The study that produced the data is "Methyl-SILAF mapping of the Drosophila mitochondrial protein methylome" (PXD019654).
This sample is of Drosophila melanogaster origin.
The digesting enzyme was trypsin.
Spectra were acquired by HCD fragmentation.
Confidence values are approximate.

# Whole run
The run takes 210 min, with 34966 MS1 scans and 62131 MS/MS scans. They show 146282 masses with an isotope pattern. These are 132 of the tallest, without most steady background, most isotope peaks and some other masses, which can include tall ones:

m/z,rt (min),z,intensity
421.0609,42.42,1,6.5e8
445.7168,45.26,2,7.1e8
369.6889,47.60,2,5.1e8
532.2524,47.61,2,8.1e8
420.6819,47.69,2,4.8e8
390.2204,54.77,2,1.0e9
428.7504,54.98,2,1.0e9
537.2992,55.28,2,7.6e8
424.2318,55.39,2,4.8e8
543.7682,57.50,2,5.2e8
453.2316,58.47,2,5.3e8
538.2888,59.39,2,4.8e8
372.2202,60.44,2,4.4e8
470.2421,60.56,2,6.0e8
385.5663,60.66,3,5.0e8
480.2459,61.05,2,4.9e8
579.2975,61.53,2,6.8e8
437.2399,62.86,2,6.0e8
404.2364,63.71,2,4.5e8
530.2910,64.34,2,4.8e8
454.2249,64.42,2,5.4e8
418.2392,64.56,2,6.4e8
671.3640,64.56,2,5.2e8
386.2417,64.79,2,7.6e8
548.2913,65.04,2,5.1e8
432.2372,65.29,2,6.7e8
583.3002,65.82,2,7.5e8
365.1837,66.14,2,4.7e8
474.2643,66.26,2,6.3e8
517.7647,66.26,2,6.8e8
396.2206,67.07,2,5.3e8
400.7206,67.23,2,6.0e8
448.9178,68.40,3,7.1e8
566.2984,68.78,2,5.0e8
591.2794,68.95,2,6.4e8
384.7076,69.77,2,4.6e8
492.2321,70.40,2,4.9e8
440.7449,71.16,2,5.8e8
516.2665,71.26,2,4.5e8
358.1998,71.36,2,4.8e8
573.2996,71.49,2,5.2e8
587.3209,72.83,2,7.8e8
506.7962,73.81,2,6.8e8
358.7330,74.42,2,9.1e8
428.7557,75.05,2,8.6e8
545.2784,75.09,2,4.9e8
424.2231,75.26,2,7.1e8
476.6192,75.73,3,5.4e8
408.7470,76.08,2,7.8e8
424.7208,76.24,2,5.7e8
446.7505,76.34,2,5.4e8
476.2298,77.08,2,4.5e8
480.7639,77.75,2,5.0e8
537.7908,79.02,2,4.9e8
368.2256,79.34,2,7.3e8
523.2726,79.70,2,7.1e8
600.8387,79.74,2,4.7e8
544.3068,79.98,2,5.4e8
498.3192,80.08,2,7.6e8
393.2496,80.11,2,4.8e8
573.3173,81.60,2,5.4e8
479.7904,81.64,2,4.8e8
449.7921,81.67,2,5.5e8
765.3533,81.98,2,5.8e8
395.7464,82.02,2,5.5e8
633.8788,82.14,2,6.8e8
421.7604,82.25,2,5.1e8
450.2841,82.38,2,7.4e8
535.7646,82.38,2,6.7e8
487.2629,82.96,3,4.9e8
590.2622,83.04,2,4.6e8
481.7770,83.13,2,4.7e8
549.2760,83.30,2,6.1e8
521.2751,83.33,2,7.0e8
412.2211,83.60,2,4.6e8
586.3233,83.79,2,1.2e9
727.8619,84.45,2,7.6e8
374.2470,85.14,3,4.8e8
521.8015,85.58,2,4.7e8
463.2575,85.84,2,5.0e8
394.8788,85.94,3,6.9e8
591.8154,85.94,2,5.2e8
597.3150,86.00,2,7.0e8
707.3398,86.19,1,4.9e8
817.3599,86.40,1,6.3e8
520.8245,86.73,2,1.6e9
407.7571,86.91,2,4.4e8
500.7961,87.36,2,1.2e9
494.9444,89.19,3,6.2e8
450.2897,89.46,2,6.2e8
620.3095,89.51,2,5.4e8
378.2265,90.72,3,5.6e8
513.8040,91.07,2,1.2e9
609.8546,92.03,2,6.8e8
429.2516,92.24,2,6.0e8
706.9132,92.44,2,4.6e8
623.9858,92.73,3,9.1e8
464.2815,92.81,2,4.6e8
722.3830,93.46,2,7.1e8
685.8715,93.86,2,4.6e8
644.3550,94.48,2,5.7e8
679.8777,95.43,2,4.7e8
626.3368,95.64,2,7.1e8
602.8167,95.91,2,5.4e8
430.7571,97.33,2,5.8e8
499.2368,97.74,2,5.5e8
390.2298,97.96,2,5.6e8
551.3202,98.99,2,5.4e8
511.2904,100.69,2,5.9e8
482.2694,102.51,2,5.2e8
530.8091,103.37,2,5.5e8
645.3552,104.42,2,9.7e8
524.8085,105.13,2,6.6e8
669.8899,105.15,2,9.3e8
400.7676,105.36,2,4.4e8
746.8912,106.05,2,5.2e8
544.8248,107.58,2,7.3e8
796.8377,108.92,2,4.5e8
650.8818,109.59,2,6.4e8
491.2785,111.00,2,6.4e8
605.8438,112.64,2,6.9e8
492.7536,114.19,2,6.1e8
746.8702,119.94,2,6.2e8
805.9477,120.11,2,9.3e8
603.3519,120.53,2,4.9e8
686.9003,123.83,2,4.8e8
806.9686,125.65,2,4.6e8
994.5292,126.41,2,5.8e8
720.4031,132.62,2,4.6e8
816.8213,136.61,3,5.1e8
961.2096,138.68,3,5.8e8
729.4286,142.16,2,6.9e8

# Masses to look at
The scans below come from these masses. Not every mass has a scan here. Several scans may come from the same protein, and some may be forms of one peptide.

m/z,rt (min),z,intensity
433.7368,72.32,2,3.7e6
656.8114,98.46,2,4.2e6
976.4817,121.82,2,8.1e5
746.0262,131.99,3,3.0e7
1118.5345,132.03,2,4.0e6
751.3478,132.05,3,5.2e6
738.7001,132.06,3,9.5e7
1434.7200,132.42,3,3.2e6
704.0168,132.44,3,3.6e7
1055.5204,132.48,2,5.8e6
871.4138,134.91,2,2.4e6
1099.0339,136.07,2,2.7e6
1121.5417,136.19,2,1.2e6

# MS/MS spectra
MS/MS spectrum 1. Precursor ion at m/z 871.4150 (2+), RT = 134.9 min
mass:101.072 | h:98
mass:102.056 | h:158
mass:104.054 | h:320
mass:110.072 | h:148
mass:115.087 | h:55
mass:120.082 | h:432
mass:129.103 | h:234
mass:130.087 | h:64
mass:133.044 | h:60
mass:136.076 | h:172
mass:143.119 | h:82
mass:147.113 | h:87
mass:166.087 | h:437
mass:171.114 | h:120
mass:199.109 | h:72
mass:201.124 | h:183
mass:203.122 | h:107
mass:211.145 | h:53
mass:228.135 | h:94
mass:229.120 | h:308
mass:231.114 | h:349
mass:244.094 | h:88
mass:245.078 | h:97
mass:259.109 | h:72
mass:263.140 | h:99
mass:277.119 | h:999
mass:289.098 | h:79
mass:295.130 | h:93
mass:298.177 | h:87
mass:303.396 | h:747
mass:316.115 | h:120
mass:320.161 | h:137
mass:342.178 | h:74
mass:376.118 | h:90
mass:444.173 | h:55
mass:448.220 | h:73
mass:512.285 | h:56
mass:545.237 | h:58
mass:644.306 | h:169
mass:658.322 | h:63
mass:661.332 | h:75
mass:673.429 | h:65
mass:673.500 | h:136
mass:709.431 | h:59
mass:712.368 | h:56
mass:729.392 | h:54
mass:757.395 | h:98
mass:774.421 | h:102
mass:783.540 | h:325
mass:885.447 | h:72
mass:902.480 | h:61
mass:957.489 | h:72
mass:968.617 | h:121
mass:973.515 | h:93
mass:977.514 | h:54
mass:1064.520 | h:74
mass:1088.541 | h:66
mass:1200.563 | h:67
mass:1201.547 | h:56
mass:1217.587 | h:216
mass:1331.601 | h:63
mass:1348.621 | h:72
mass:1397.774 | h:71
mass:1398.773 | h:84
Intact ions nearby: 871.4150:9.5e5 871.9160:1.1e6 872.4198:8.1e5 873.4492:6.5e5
ID: VYGLNNIQADEMVEF - high
Peak annotations:
- y1 +F, 166.087
- y2 +E, 295.130
- b2 +VY, 263.140
- b3 +G, 320.161
- b6 +LNN, 661.332
- b7 +I, 774.421
- b8 +Q, 902.480
- b9 +A, 973.515
- b10 +D, 1088.541
- b11 +E, 1217.587
- b12 +M, 1348.621
- y2-18, 277.119
- b6-17, 644.306
- b7-17, 757.395
- b8-17, 885.447
- b11-17, 1200.563
- b12-17, 1331.601
- int(GL-28), 143.119
- int(GL), 171.114
- int(VE-28), 201.124
- int(LN), 228.135
- int(VE), 229.120
- int(DE), 245.078
- int(ADE), 316.115
- int(LNN), 342.178
- int(DEM), 376.118
- int(QADE), 444.173
- int(YGLN), 448.220
- immonium Q, 101.072
- immonium E, 102.056
- immonium M, 104.054
- immonium F, 120.082
- immonium Y, 136.076

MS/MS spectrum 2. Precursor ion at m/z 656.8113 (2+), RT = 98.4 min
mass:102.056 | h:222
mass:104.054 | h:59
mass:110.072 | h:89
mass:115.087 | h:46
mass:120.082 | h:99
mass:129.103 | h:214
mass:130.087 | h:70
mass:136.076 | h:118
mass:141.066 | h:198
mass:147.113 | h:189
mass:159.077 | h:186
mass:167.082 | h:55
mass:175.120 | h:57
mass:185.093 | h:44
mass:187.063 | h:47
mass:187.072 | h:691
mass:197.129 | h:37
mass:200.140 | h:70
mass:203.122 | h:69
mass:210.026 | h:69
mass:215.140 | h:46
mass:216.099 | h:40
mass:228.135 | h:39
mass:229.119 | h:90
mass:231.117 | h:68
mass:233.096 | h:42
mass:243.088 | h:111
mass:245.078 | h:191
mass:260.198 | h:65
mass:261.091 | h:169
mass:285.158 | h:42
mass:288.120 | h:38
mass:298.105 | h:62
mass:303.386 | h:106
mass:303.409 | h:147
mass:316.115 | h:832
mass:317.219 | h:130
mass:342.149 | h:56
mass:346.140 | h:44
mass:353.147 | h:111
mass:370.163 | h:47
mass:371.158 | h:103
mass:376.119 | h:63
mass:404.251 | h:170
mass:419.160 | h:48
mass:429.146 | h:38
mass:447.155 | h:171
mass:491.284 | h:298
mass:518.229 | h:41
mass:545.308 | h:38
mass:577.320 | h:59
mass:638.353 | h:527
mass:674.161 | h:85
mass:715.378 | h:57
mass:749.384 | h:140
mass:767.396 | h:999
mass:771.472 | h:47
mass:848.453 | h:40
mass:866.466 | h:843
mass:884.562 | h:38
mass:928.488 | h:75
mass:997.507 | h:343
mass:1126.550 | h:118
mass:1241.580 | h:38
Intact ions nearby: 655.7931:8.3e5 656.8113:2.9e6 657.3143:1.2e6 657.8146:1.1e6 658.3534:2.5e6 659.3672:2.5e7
ID: ADEMVEFSSGLK - high
Peak annotations:
- y1 +K, 147.113
- y2 +L, 260.198
- y3 +G, 317.219
- y4 +S, 404.251
- y5 +S, 491.284
- y6 +F, 638.353
- y7 +E, 767.396
- y8 +V, 866.466
- y9 +M, 997.507
- y10 +E, 1126.550
- y11 +D, 1241.580
- b2 +AD, 187.072
- b3 +E, 316.115
- b4 +M, 447.155
- y1-18, 129.103
- y1-17, 130.087
- y7-18, 749.384
- y8-18, 848.453
- b3-18, 298.105
- b4-18, 429.146
- a2, 159.077
- a3, 288.120
- a4, 419.160
- int(MV-28), 203.122
- int(VE), 229.119
- int(MV), 231.117
- int(EM-28), 233.096
- int(DE), 245.078
- int(EM), 261.091
- int(DEM), 376.119
- immonium E, 102.056
- immonium M, 104.054
- immonium F, 120.082

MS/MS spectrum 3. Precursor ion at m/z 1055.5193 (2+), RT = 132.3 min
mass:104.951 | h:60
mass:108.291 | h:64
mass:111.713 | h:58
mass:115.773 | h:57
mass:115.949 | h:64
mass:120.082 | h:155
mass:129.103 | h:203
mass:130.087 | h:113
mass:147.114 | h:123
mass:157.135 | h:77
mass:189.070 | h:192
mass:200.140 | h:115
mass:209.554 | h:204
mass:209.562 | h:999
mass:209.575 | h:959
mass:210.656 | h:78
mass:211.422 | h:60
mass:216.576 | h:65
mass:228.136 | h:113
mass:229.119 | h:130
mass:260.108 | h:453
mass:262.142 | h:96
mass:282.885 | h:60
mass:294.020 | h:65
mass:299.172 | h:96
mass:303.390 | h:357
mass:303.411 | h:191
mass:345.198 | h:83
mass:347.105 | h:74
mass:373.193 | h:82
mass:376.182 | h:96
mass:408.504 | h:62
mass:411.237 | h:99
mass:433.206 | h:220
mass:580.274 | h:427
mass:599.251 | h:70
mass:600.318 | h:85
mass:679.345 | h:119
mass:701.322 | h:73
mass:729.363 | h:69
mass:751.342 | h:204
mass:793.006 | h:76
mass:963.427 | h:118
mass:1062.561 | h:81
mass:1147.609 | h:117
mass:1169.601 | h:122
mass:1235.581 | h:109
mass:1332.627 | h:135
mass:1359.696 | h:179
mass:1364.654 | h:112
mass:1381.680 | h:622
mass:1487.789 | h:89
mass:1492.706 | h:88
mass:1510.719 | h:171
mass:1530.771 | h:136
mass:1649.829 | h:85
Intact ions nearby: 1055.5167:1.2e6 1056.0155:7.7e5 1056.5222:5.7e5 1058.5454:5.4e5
ID: GMALNLEPDNVGVVVFGNDK with a sodium ion in place of a proton (+21.982 Da) (unlocalised) - fairly high
Peak annotations:
- y1 +K, 147.114
- y2 +D, 262.142
- y3 +N, 376.182
- y4 +G, 433.206
- y5 +F, 580.274
- y6 +V, 679.345
- y11, 1147.609
- y13 +PD[Cation:Na], 1381.680
- y14 +E, 1510.719
- b2 +GM, 189.070
- b3 +A, 260.108
- b4 +L, 373.193
- b6 +NL, 600.318
- b7 +E, 729.363
- b9 +PD[Cation:Na], 963.427
- b13, 1332.627
- b15 +VV, 1530.771
- y1-18, 129.103
- y1-17, 130.087
- y13-17, 1364.654
- y14-18, 1492.706
- a4, 345.198
- int(LN-28), 200.140
- int(LN), 228.136
- int(ALN), 299.172
- immonium F, 120.082

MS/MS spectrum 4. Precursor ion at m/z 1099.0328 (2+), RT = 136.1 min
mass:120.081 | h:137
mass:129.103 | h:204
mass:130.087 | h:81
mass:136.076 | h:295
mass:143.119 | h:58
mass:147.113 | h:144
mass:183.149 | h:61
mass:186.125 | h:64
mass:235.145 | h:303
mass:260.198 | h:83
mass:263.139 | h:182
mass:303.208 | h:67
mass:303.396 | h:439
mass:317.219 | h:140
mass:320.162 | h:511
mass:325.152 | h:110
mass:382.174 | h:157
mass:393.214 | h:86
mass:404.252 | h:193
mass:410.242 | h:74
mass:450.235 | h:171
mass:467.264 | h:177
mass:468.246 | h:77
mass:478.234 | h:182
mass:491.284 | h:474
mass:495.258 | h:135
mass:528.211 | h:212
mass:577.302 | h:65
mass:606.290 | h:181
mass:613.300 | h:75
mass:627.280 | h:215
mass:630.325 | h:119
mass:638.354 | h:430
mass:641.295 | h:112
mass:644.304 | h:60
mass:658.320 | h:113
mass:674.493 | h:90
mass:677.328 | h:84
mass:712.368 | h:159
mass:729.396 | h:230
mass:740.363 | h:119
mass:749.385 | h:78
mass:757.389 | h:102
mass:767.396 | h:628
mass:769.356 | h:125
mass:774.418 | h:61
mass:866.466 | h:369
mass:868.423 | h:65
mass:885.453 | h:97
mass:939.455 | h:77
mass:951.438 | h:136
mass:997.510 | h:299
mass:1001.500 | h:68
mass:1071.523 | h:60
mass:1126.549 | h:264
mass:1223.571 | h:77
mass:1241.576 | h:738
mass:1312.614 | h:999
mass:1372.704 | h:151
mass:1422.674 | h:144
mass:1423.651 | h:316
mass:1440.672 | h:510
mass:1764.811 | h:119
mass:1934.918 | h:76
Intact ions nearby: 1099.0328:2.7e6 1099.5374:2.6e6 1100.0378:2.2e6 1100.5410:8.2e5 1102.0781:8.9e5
ID: VYGLN[Ammonia-loss]NIQADEMVEFSSGLK - very low / VYGLNN[Ammonia-loss]IQADEMVEFSSGLK - very low
Same sequence; the site is what is uncertain.
Peak annotations (first sequence):
- y1 +K, 147.113
- y2 +L, 260.198
- y3 +G, 317.219
- y4 +S, 404.252
- y5 +S, 491.284
- y6 +F, 638.354
- y7 +E, 767.396
- y8 +V, 866.466
- y9 +M, 997.510
- y10 +E, 1126.549
- y11 +D, 1241.576
- y12 +A, 1312.614
- y13 +Q, 1440.672
- y16 +N[Ammonia-loss]NI, 1764.811
- y17^2 +L, 939.455
- y18 +G, 1934.918
- b2 +VY, 263.139
- b3 +G, 320.162
- b6 +LN[Ammonia-loss]N, 644.304
- b7 +I, 757.389
- b8 +Q, 885.453
- b10 +AD, 1071.523
- y1-18, 129.103
- y1-17, 130.087
- y7-18, 749.385
- y11-18, 1223.571
- y13-18, 1422.674
- y13-17, 1423.651
- b6-17, 627.280
- b7-17, 740.363
- b8-17, 868.423
- a2, 235.145
- a7, 729.396
- int(LN[Ammonia-loss]N), 325.152
- int(GLN[Ammonia-loss]N), 382.174
- immonium F, 120.081
- immonium Y, 136.076

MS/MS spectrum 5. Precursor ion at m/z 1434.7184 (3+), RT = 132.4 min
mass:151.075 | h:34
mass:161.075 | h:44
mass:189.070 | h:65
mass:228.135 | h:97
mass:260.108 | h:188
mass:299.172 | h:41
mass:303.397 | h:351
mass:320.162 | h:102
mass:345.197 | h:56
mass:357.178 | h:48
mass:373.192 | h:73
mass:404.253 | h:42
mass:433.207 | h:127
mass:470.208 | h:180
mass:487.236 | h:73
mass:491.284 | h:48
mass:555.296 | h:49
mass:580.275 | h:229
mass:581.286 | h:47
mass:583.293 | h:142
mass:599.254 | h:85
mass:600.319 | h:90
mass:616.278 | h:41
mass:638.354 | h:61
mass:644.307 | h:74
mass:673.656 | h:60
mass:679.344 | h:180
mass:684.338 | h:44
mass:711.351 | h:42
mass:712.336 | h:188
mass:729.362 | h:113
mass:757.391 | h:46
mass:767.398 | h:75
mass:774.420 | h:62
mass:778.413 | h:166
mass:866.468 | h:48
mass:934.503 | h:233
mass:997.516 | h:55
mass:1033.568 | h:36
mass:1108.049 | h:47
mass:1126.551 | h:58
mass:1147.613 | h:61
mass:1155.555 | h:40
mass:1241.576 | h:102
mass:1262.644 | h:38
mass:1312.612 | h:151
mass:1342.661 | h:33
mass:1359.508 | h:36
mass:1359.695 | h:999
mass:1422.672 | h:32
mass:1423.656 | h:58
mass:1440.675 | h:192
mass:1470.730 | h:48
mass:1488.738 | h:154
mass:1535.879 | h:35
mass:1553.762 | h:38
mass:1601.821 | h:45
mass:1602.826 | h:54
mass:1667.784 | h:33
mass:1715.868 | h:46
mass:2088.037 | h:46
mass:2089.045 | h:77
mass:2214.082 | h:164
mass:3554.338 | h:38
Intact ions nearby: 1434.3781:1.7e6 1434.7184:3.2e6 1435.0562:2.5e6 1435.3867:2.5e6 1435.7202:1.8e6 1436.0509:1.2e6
ID: VYGLNNIQADEM[Oxidation]VEFSSGLKGMALNLEPDNVGVVVFGNDK with an M+3 precursor - medium / VYGLNNIQADEMVEFSSGLKGM[Oxidation]ALNLEPDNVGVVVFGNDK with an M+3 precursor - very low
Same sequence; the site is what is uncertain.
Peak annotations (first sequence):
- y4, 433.207
- y5 +F, 580.275
- y6 +V, 679.344
- y7 +V, 778.413
- y9 +GV, 934.503
- y10 +V, 1033.568
- y11 +N, 1147.613
- y12 +D, 1262.644
- y13 +P, 1359.695
- y14 +E, 1488.738
- y15 +L, 1601.821
- y16 +N, 1715.868
- y20, 2088.037
- b3 +VYG, 320.162
- b7, 774.420
- y13-17, 1342.661
- b6-17, 644.307
- b7-17, 757.391
- int(GM-28), 161.075
- int(GM), 189.070
- int(LN), 228.135
- int(GMA), 260.108
- int(ALN), 299.172
- int(NLE), 357.178
- int(GMAL), 373.192
- y15 13C, 1602.826
- y20 13C, 2089.045

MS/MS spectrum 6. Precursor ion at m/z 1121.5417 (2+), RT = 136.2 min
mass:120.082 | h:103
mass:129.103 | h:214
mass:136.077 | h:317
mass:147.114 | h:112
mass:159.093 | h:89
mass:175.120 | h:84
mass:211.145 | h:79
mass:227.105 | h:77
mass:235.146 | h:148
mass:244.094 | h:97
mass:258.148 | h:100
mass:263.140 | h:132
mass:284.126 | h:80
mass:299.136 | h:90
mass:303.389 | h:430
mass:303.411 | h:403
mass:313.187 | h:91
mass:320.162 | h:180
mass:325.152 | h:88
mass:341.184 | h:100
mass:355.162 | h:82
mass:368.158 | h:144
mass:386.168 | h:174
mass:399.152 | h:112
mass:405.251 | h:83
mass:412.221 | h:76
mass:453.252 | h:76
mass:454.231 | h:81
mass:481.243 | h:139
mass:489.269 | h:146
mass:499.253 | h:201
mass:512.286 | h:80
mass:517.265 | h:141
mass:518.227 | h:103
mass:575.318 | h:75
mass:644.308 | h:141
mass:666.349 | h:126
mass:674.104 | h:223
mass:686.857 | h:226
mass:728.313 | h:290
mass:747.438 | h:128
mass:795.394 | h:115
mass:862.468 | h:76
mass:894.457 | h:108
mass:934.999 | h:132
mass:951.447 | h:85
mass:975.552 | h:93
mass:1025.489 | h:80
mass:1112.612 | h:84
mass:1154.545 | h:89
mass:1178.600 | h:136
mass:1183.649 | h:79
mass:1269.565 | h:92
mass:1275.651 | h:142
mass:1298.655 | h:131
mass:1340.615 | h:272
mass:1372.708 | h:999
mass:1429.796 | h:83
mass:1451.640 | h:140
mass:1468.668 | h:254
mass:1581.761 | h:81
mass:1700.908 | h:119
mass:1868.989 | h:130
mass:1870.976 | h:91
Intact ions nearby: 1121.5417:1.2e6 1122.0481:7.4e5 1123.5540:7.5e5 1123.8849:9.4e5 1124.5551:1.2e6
ID: VYGLNNIQADEMVEFS[Formyl]SGLK - low / VYGLNNIQADEMVEFSS[Formyl]GLK - low
Same sequence; the site is what is uncertain.
Peak annotations (first sequence):
- y1 +K, 147.114
- y6, 666.349
- y7 +E, 795.394
- y8 +V, 894.457
- y9 +M, 1025.489
- y10 +E, 1154.545
- y11 +D, 1269.565
- y12 +A, 1340.615
- y13 +Q, 1468.668
- y14 +I, 1581.761
- b2 +VY, 263.140
- b3 +G, 320.162
- y1-18, 129.103
- y13-17, 1451.640
- b6-17, 644.308
- a2, 235.146
- int(SGL), 258.148
- int(IQA), 313.187
- immonium F, 120.082
- immonium Y, 136.077

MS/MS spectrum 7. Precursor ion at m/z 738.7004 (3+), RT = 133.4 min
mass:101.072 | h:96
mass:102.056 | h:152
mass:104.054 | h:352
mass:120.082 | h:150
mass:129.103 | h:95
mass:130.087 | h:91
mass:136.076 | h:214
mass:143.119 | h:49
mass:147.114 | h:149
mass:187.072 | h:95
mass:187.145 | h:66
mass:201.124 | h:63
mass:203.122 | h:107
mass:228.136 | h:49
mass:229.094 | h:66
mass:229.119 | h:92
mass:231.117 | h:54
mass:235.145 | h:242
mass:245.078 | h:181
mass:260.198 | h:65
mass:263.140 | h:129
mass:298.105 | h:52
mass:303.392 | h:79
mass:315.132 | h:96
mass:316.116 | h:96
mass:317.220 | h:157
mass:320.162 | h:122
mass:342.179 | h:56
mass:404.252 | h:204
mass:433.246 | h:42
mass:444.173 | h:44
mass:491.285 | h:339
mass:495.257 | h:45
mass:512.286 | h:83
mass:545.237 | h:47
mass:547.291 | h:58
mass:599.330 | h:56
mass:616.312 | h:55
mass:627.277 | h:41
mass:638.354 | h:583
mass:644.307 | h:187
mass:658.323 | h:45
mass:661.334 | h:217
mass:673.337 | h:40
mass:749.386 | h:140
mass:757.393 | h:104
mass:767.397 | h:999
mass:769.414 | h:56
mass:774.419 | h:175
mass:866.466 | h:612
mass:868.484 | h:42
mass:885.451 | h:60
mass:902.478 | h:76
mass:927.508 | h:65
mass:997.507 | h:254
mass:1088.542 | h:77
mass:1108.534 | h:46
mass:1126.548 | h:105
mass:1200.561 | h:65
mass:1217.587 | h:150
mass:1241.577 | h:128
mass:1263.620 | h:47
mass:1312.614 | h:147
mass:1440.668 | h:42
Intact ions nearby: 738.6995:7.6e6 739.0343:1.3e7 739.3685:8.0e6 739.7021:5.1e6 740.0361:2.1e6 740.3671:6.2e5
Relative to scan 1, this peptide measures about 472.26 Da heavier. Recurring here: that scan's b2, b3, b6, b7, b8, b10 and b11. Shifted by that mass: scan 1's y1 to 638.354 (y6 here), y2 to 767.397 (y7 here).
ID: VYGLNNIQADEMVEFSSGLK - high
Peak annotations:
- y1 +K, 147.114
- y2 +L, 260.198
- y3 +G, 317.220
- y4 +S, 404.252
- y5 +S, 491.285
- y6 +F, 638.354
- y7 +E, 767.397
- y8 +V, 866.466
- y9 +M, 997.507
- y10 +E, 1126.548
- y11 +D, 1241.577
- y12 +A, 1312.614
- y13 +Q, 1440.668
- b2 +VY, 263.140
- b3 +G, 320.162
- b4 +L, 433.246
- b5 +N, 547.291
- b6 +N, 661.334
- b7 +I, 774.419
- b8 +Q, 902.478
- b10 +AD, 1088.542
- b11 +E, 1217.587
- y1-18, 129.103
- y1-17, 130.087
- y7-18, 749.386
- y10-18, 1108.534
- b6-17, 644.307
- b7-17, 757.393
- b8-17, 885.451
- b11-17, 1200.561
- a2, 235.145
- int(AD), 187.072
- int(VE-28), 201.124
- int(MV-28), 203.122
- int(LN), 228.136
- int(NN), 229.094
- int(VE), 229.119
- int(MV), 231.117
- int(DE), 245.078
- int(ADE-18), 298.105
- int(QAD), 315.132
- int(ADE), 316.116
- int(LNN), 342.179
- int(QADE), 444.173
- immonium Q, 101.072
- immonium E, 102.056
- immonium M, 104.054
- immonium F, 120.082
- immonium Y, 136.076

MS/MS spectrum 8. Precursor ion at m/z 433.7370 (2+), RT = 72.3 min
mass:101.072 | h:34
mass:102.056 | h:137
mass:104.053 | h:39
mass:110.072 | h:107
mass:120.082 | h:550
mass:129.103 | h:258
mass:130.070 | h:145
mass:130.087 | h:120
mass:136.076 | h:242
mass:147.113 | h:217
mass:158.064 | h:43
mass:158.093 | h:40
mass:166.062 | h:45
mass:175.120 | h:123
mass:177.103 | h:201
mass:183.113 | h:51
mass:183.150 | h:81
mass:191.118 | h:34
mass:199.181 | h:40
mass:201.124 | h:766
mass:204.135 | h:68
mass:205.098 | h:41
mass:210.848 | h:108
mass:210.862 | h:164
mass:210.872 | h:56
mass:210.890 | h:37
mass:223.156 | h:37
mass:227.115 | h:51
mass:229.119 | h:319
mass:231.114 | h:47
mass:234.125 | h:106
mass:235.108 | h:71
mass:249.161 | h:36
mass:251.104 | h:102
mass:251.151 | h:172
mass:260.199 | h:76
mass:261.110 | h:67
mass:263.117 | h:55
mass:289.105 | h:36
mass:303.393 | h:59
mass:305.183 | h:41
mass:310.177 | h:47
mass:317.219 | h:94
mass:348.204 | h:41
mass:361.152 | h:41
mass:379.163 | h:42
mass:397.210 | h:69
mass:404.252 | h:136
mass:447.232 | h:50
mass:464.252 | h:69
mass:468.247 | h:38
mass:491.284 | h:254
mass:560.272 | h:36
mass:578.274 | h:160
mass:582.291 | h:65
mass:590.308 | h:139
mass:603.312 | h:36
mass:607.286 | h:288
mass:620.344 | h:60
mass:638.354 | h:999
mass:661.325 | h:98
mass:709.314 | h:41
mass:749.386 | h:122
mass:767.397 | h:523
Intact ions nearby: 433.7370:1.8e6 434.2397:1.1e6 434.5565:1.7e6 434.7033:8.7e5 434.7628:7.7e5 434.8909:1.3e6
Against scan 2, the neutral mass is about 446.15 Da lighter. The peaks in common include scan 2's y1, y2, y3, y4, y5, y6 and y7.
ID: VEFSSGLK - high
Peak annotations:
- y1 +K, 147.113
- y2 +L, 260.199
- y3 +G, 317.219
- y4 +S, 404.252
- y5 +S, 491.284
- y6 +F, 638.354
- y7 +E, 767.397
- b2 +VE, 229.119
- y1-18, 129.103
- y1-17, 130.087
- y6-18, 620.344
- y7-18, 749.386
- a2, 201.124
- int(FS), 235.108
- int(FSSG), 379.163
- immonium E, 102.056
- immonium F, 120.082

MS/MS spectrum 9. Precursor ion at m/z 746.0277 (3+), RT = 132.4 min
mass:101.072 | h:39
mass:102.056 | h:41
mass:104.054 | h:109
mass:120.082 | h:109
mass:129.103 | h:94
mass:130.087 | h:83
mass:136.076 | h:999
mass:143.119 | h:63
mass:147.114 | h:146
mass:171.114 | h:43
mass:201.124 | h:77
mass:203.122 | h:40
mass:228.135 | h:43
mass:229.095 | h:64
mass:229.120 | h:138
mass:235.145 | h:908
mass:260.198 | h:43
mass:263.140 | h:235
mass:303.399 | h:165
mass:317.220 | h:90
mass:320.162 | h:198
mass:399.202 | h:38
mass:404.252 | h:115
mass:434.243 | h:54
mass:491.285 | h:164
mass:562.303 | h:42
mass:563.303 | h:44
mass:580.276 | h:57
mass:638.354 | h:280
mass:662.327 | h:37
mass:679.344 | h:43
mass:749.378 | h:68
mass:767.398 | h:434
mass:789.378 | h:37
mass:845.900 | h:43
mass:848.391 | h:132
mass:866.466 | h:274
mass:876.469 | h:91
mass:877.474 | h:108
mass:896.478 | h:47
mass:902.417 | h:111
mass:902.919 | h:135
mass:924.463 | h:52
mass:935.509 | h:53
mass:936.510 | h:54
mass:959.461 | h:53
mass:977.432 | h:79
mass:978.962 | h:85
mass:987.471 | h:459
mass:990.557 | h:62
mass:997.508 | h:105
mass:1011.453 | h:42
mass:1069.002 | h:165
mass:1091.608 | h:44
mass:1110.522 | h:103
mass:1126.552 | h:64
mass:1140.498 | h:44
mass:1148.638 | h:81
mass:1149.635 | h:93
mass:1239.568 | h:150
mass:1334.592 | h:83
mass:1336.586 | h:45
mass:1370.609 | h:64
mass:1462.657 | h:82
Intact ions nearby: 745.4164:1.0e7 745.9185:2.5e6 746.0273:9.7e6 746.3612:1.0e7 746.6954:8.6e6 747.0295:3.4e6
Relative to scan 7, the neutral mass is about 21.98 Da heavier. Shared peaks include scan 7's y3, y4, y5, y6, y7, y8, y9 and y10. Shifted by that mass: that scan's b10 to 1110.522, b11 to 1239.568, y12 to 1334.592, y13 to 1462.657.
ID: VYGLNNIQADEMVEFSSGLK with a sodium ion in place of a proton (+21.982 Da) (unlocalised) - fairly high
Peak annotations:
- y1 +K, 147.114
- y2 +L, 260.198
- y3 +G, 317.220
- y4 +S, 404.252
- y5 +S, 491.285
- y6 +F, 638.354
- y7 +E, 767.398
- y8 +V, 866.466
- y9 +M, 997.508
- y10 +E, 1126.552
- y12 +AD[Cation:Na], 1334.592
- y13 +Q, 1462.657
- y16^2 +NNI, 902.417
- y18^2 +GL, 987.471
- y19^2 +Y, 1069.002
- b2 +VY, 263.140
- b3 +G, 320.162
- b10, 1110.522
- b11 +E, 1239.568
- b12 +M, 1370.609
- y1-18, 129.103
- y1-17, 130.087
- y18-17^2, 978.962
- a2, 235.145
- int(GL-28), 143.119
- int(GL), 171.114
- int(VE-28), 201.124
- int(LN), 228.135
- int(NN), 229.095
- int(VE), 229.120
- int(GLNN), 399.202
- immonium Q, 101.072
- immonium E, 102.056
- immonium M, 104.054
- immonium F, 120.082
- immonium Y, 136.076
- y16^2 13C, 902.919

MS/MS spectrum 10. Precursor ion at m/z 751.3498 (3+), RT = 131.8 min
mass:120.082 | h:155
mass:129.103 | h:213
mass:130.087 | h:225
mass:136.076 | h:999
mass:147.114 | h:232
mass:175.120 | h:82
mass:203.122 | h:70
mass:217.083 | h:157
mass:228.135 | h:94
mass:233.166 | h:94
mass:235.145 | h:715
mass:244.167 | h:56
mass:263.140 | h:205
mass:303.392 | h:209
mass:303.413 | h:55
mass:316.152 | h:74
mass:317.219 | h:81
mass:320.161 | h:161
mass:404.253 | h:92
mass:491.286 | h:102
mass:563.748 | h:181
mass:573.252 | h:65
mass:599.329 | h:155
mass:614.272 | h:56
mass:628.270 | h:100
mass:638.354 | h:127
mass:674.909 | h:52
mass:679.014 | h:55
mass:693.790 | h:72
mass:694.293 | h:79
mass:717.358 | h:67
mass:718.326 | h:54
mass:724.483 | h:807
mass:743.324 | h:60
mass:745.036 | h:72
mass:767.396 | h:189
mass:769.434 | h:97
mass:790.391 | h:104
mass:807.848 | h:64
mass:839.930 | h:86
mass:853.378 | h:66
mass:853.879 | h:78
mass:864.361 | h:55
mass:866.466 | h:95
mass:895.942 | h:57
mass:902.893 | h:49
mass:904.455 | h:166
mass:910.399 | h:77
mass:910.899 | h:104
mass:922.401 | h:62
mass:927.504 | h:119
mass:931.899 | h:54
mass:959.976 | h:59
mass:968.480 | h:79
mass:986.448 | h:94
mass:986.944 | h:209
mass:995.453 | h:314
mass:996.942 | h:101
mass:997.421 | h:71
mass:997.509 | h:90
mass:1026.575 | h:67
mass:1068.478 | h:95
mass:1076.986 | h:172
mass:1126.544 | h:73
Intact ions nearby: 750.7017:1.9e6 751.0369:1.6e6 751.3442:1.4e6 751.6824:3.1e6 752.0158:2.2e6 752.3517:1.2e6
Compared with scan 7, this peptide measures about 37.95 Da heavier. Recurring here: that scan's y3, y4, y5, y6, y7, y8, y9 and y10.
ID: VYGLNNIQADEMVEFSSGLK with a calcium ion in place of two protons (+37.947 Da); the site is not settled - fairly high
Peak annotations:
- y1 +K, 147.114
- y3 +GL, 317.219
- y4 +S, 404.253
- y5 +S, 491.286
- y6 +F, 638.354
- y7 +E, 767.396
- y8 +V, 866.466
- y9 +M, 997.509
- y10 +E, 1126.544
- y15^2, 853.378
- y16^2 +N, 910.399
- y18^2 +GL, 995.453
- y19^2 +Y, 1076.986
- y19^3, 718.326
- b2 +VY, 263.140
- b3 +G, 320.161
- y1-18, 129.103
- y1-17, 130.087
- y18-18^2, 986.448
- y18-17^2, 986.944
- y19-17^2, 1068.478
- a2, 235.145
- int(LN), 228.135
- immonium F, 120.082
- immonium Y, 136.076
- y15^2 13C, 853.879
- y16^2 13C, 910.899

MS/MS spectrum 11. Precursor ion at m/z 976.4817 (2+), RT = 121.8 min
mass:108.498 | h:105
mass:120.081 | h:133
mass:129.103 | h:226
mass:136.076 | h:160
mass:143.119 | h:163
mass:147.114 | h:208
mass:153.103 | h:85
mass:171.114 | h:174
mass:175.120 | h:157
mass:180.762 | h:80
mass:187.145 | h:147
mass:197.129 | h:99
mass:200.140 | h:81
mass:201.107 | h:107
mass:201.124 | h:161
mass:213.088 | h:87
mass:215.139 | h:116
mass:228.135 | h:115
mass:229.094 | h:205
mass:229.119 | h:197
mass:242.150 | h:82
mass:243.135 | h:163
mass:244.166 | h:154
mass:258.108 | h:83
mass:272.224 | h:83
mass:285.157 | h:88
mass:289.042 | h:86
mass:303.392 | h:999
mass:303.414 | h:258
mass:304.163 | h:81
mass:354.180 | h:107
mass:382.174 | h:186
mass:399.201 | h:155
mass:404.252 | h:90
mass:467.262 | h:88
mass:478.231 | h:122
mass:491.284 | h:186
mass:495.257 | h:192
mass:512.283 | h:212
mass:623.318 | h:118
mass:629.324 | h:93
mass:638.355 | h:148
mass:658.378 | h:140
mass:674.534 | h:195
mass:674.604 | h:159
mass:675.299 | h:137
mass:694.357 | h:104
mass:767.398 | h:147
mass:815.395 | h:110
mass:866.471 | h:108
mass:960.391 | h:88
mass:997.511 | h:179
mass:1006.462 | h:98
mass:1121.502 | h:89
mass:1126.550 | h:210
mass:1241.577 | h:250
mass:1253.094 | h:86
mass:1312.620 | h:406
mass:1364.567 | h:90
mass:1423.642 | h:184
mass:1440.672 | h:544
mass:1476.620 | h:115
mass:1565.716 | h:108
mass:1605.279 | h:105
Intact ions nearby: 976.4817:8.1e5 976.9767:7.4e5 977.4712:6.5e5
Compared with scan 7, the neutral mass is about 262.13 Da lighter. Shared peaks include scan 7's y6, y7, y8, y9, y10, y11, y12 and y13. Moved by the same mass: scan 7's b4 to 171.114 (b2 here), b5 to 285.157 (b3 here), b6 to 399.201 (b4 here), b7 to 512.283 (b5 here).
ID: GLNNIQADEMVEFSSGLK - high
Peak annotations:
- y1 +K, 147.114
- y4 +SGL, 404.252
- y5 +S, 491.284
- y6 +F, 638.355
- y7 +E, 767.398
- y8 +V, 866.471
- y9 +M, 997.511
- y10 +E, 1126.550
- y11 +D, 1241.577
- y12 +A, 1312.620
- y13 +Q, 1440.672
- b2 +GL, 171.114
- b3 +N, 285.157
- b4 +N, 399.201
- b5 +I, 512.283
- y1-18, 129.103
- y13-17, 1423.642
- b2-18, 153.103
- b4-17, 382.174
- b5-17, 495.257
- b6-17, 623.318
- b7-17, 694.357
- a2, 143.119
- int(LN-28), 200.140
- int(VE-28), 201.124
- int(LN), 228.135
- int(NN), 229.094
- int(VE), 229.119
- int(IQ), 242.150
- immonium F, 120.081

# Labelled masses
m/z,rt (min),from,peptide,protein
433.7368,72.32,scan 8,VEFSSGLK,blw
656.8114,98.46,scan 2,ADEMVEFSSGLK,blw
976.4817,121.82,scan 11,GLNNIQADEMVEFSSGLK,blw
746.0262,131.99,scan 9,VYGLNNIQADEMVEFSSGLK with a sodium ion in place of a proton (+21.982 Da) (unlocalised),blw
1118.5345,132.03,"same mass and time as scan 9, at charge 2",VYGLNNIQADEMVEFSSGLK with a sodium ion in place of a proton (+21.982 Da) (unlocalised),blw
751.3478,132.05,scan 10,VYGLNNIQADEMVEFSSGLK with a calcium ion in place of two protons (+37.947 Da) (unlocalised),blw
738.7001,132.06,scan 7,VYGLNNIQADEMVEFSSGLK,blw
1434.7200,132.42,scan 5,VYGLNNIQADEM[Oxidation]VEFSSGLKGMALNLEPDNVGVVVFGNDK with an M+3 precursor (site uncertain),blw
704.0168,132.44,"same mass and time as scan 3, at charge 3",GMALNLEPDNVGVVVFGNDK with a sodium ion in place of a proton (+21.982 Da) (unlocalised),blw
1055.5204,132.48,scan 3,"GMALNLEPDNVGVVVFGNDK, carrying a sodium ion in place of a proton (+21.982 Da) at an undetermined site",blw
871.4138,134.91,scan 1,VYGLNNIQADEMVEF,blw
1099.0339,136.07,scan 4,VYGLN[Ammonia-loss]NIQADEMVEFSSGLK (only a guess),"blw, if the peptide is right"
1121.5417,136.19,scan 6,VYGLNNIQADEMVEFS[Formyl]SGLK (site uncertain),blw

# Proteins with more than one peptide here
- Scans 1, 2, 3, 5, 6, 7, 8, 9, 10 and 11: 7 peptides of ATP synthase subunit alpha, mitochondrial (blw, P35381). These scans cover residues 83-122 of its 552 residues. Scan 4 may belong here too.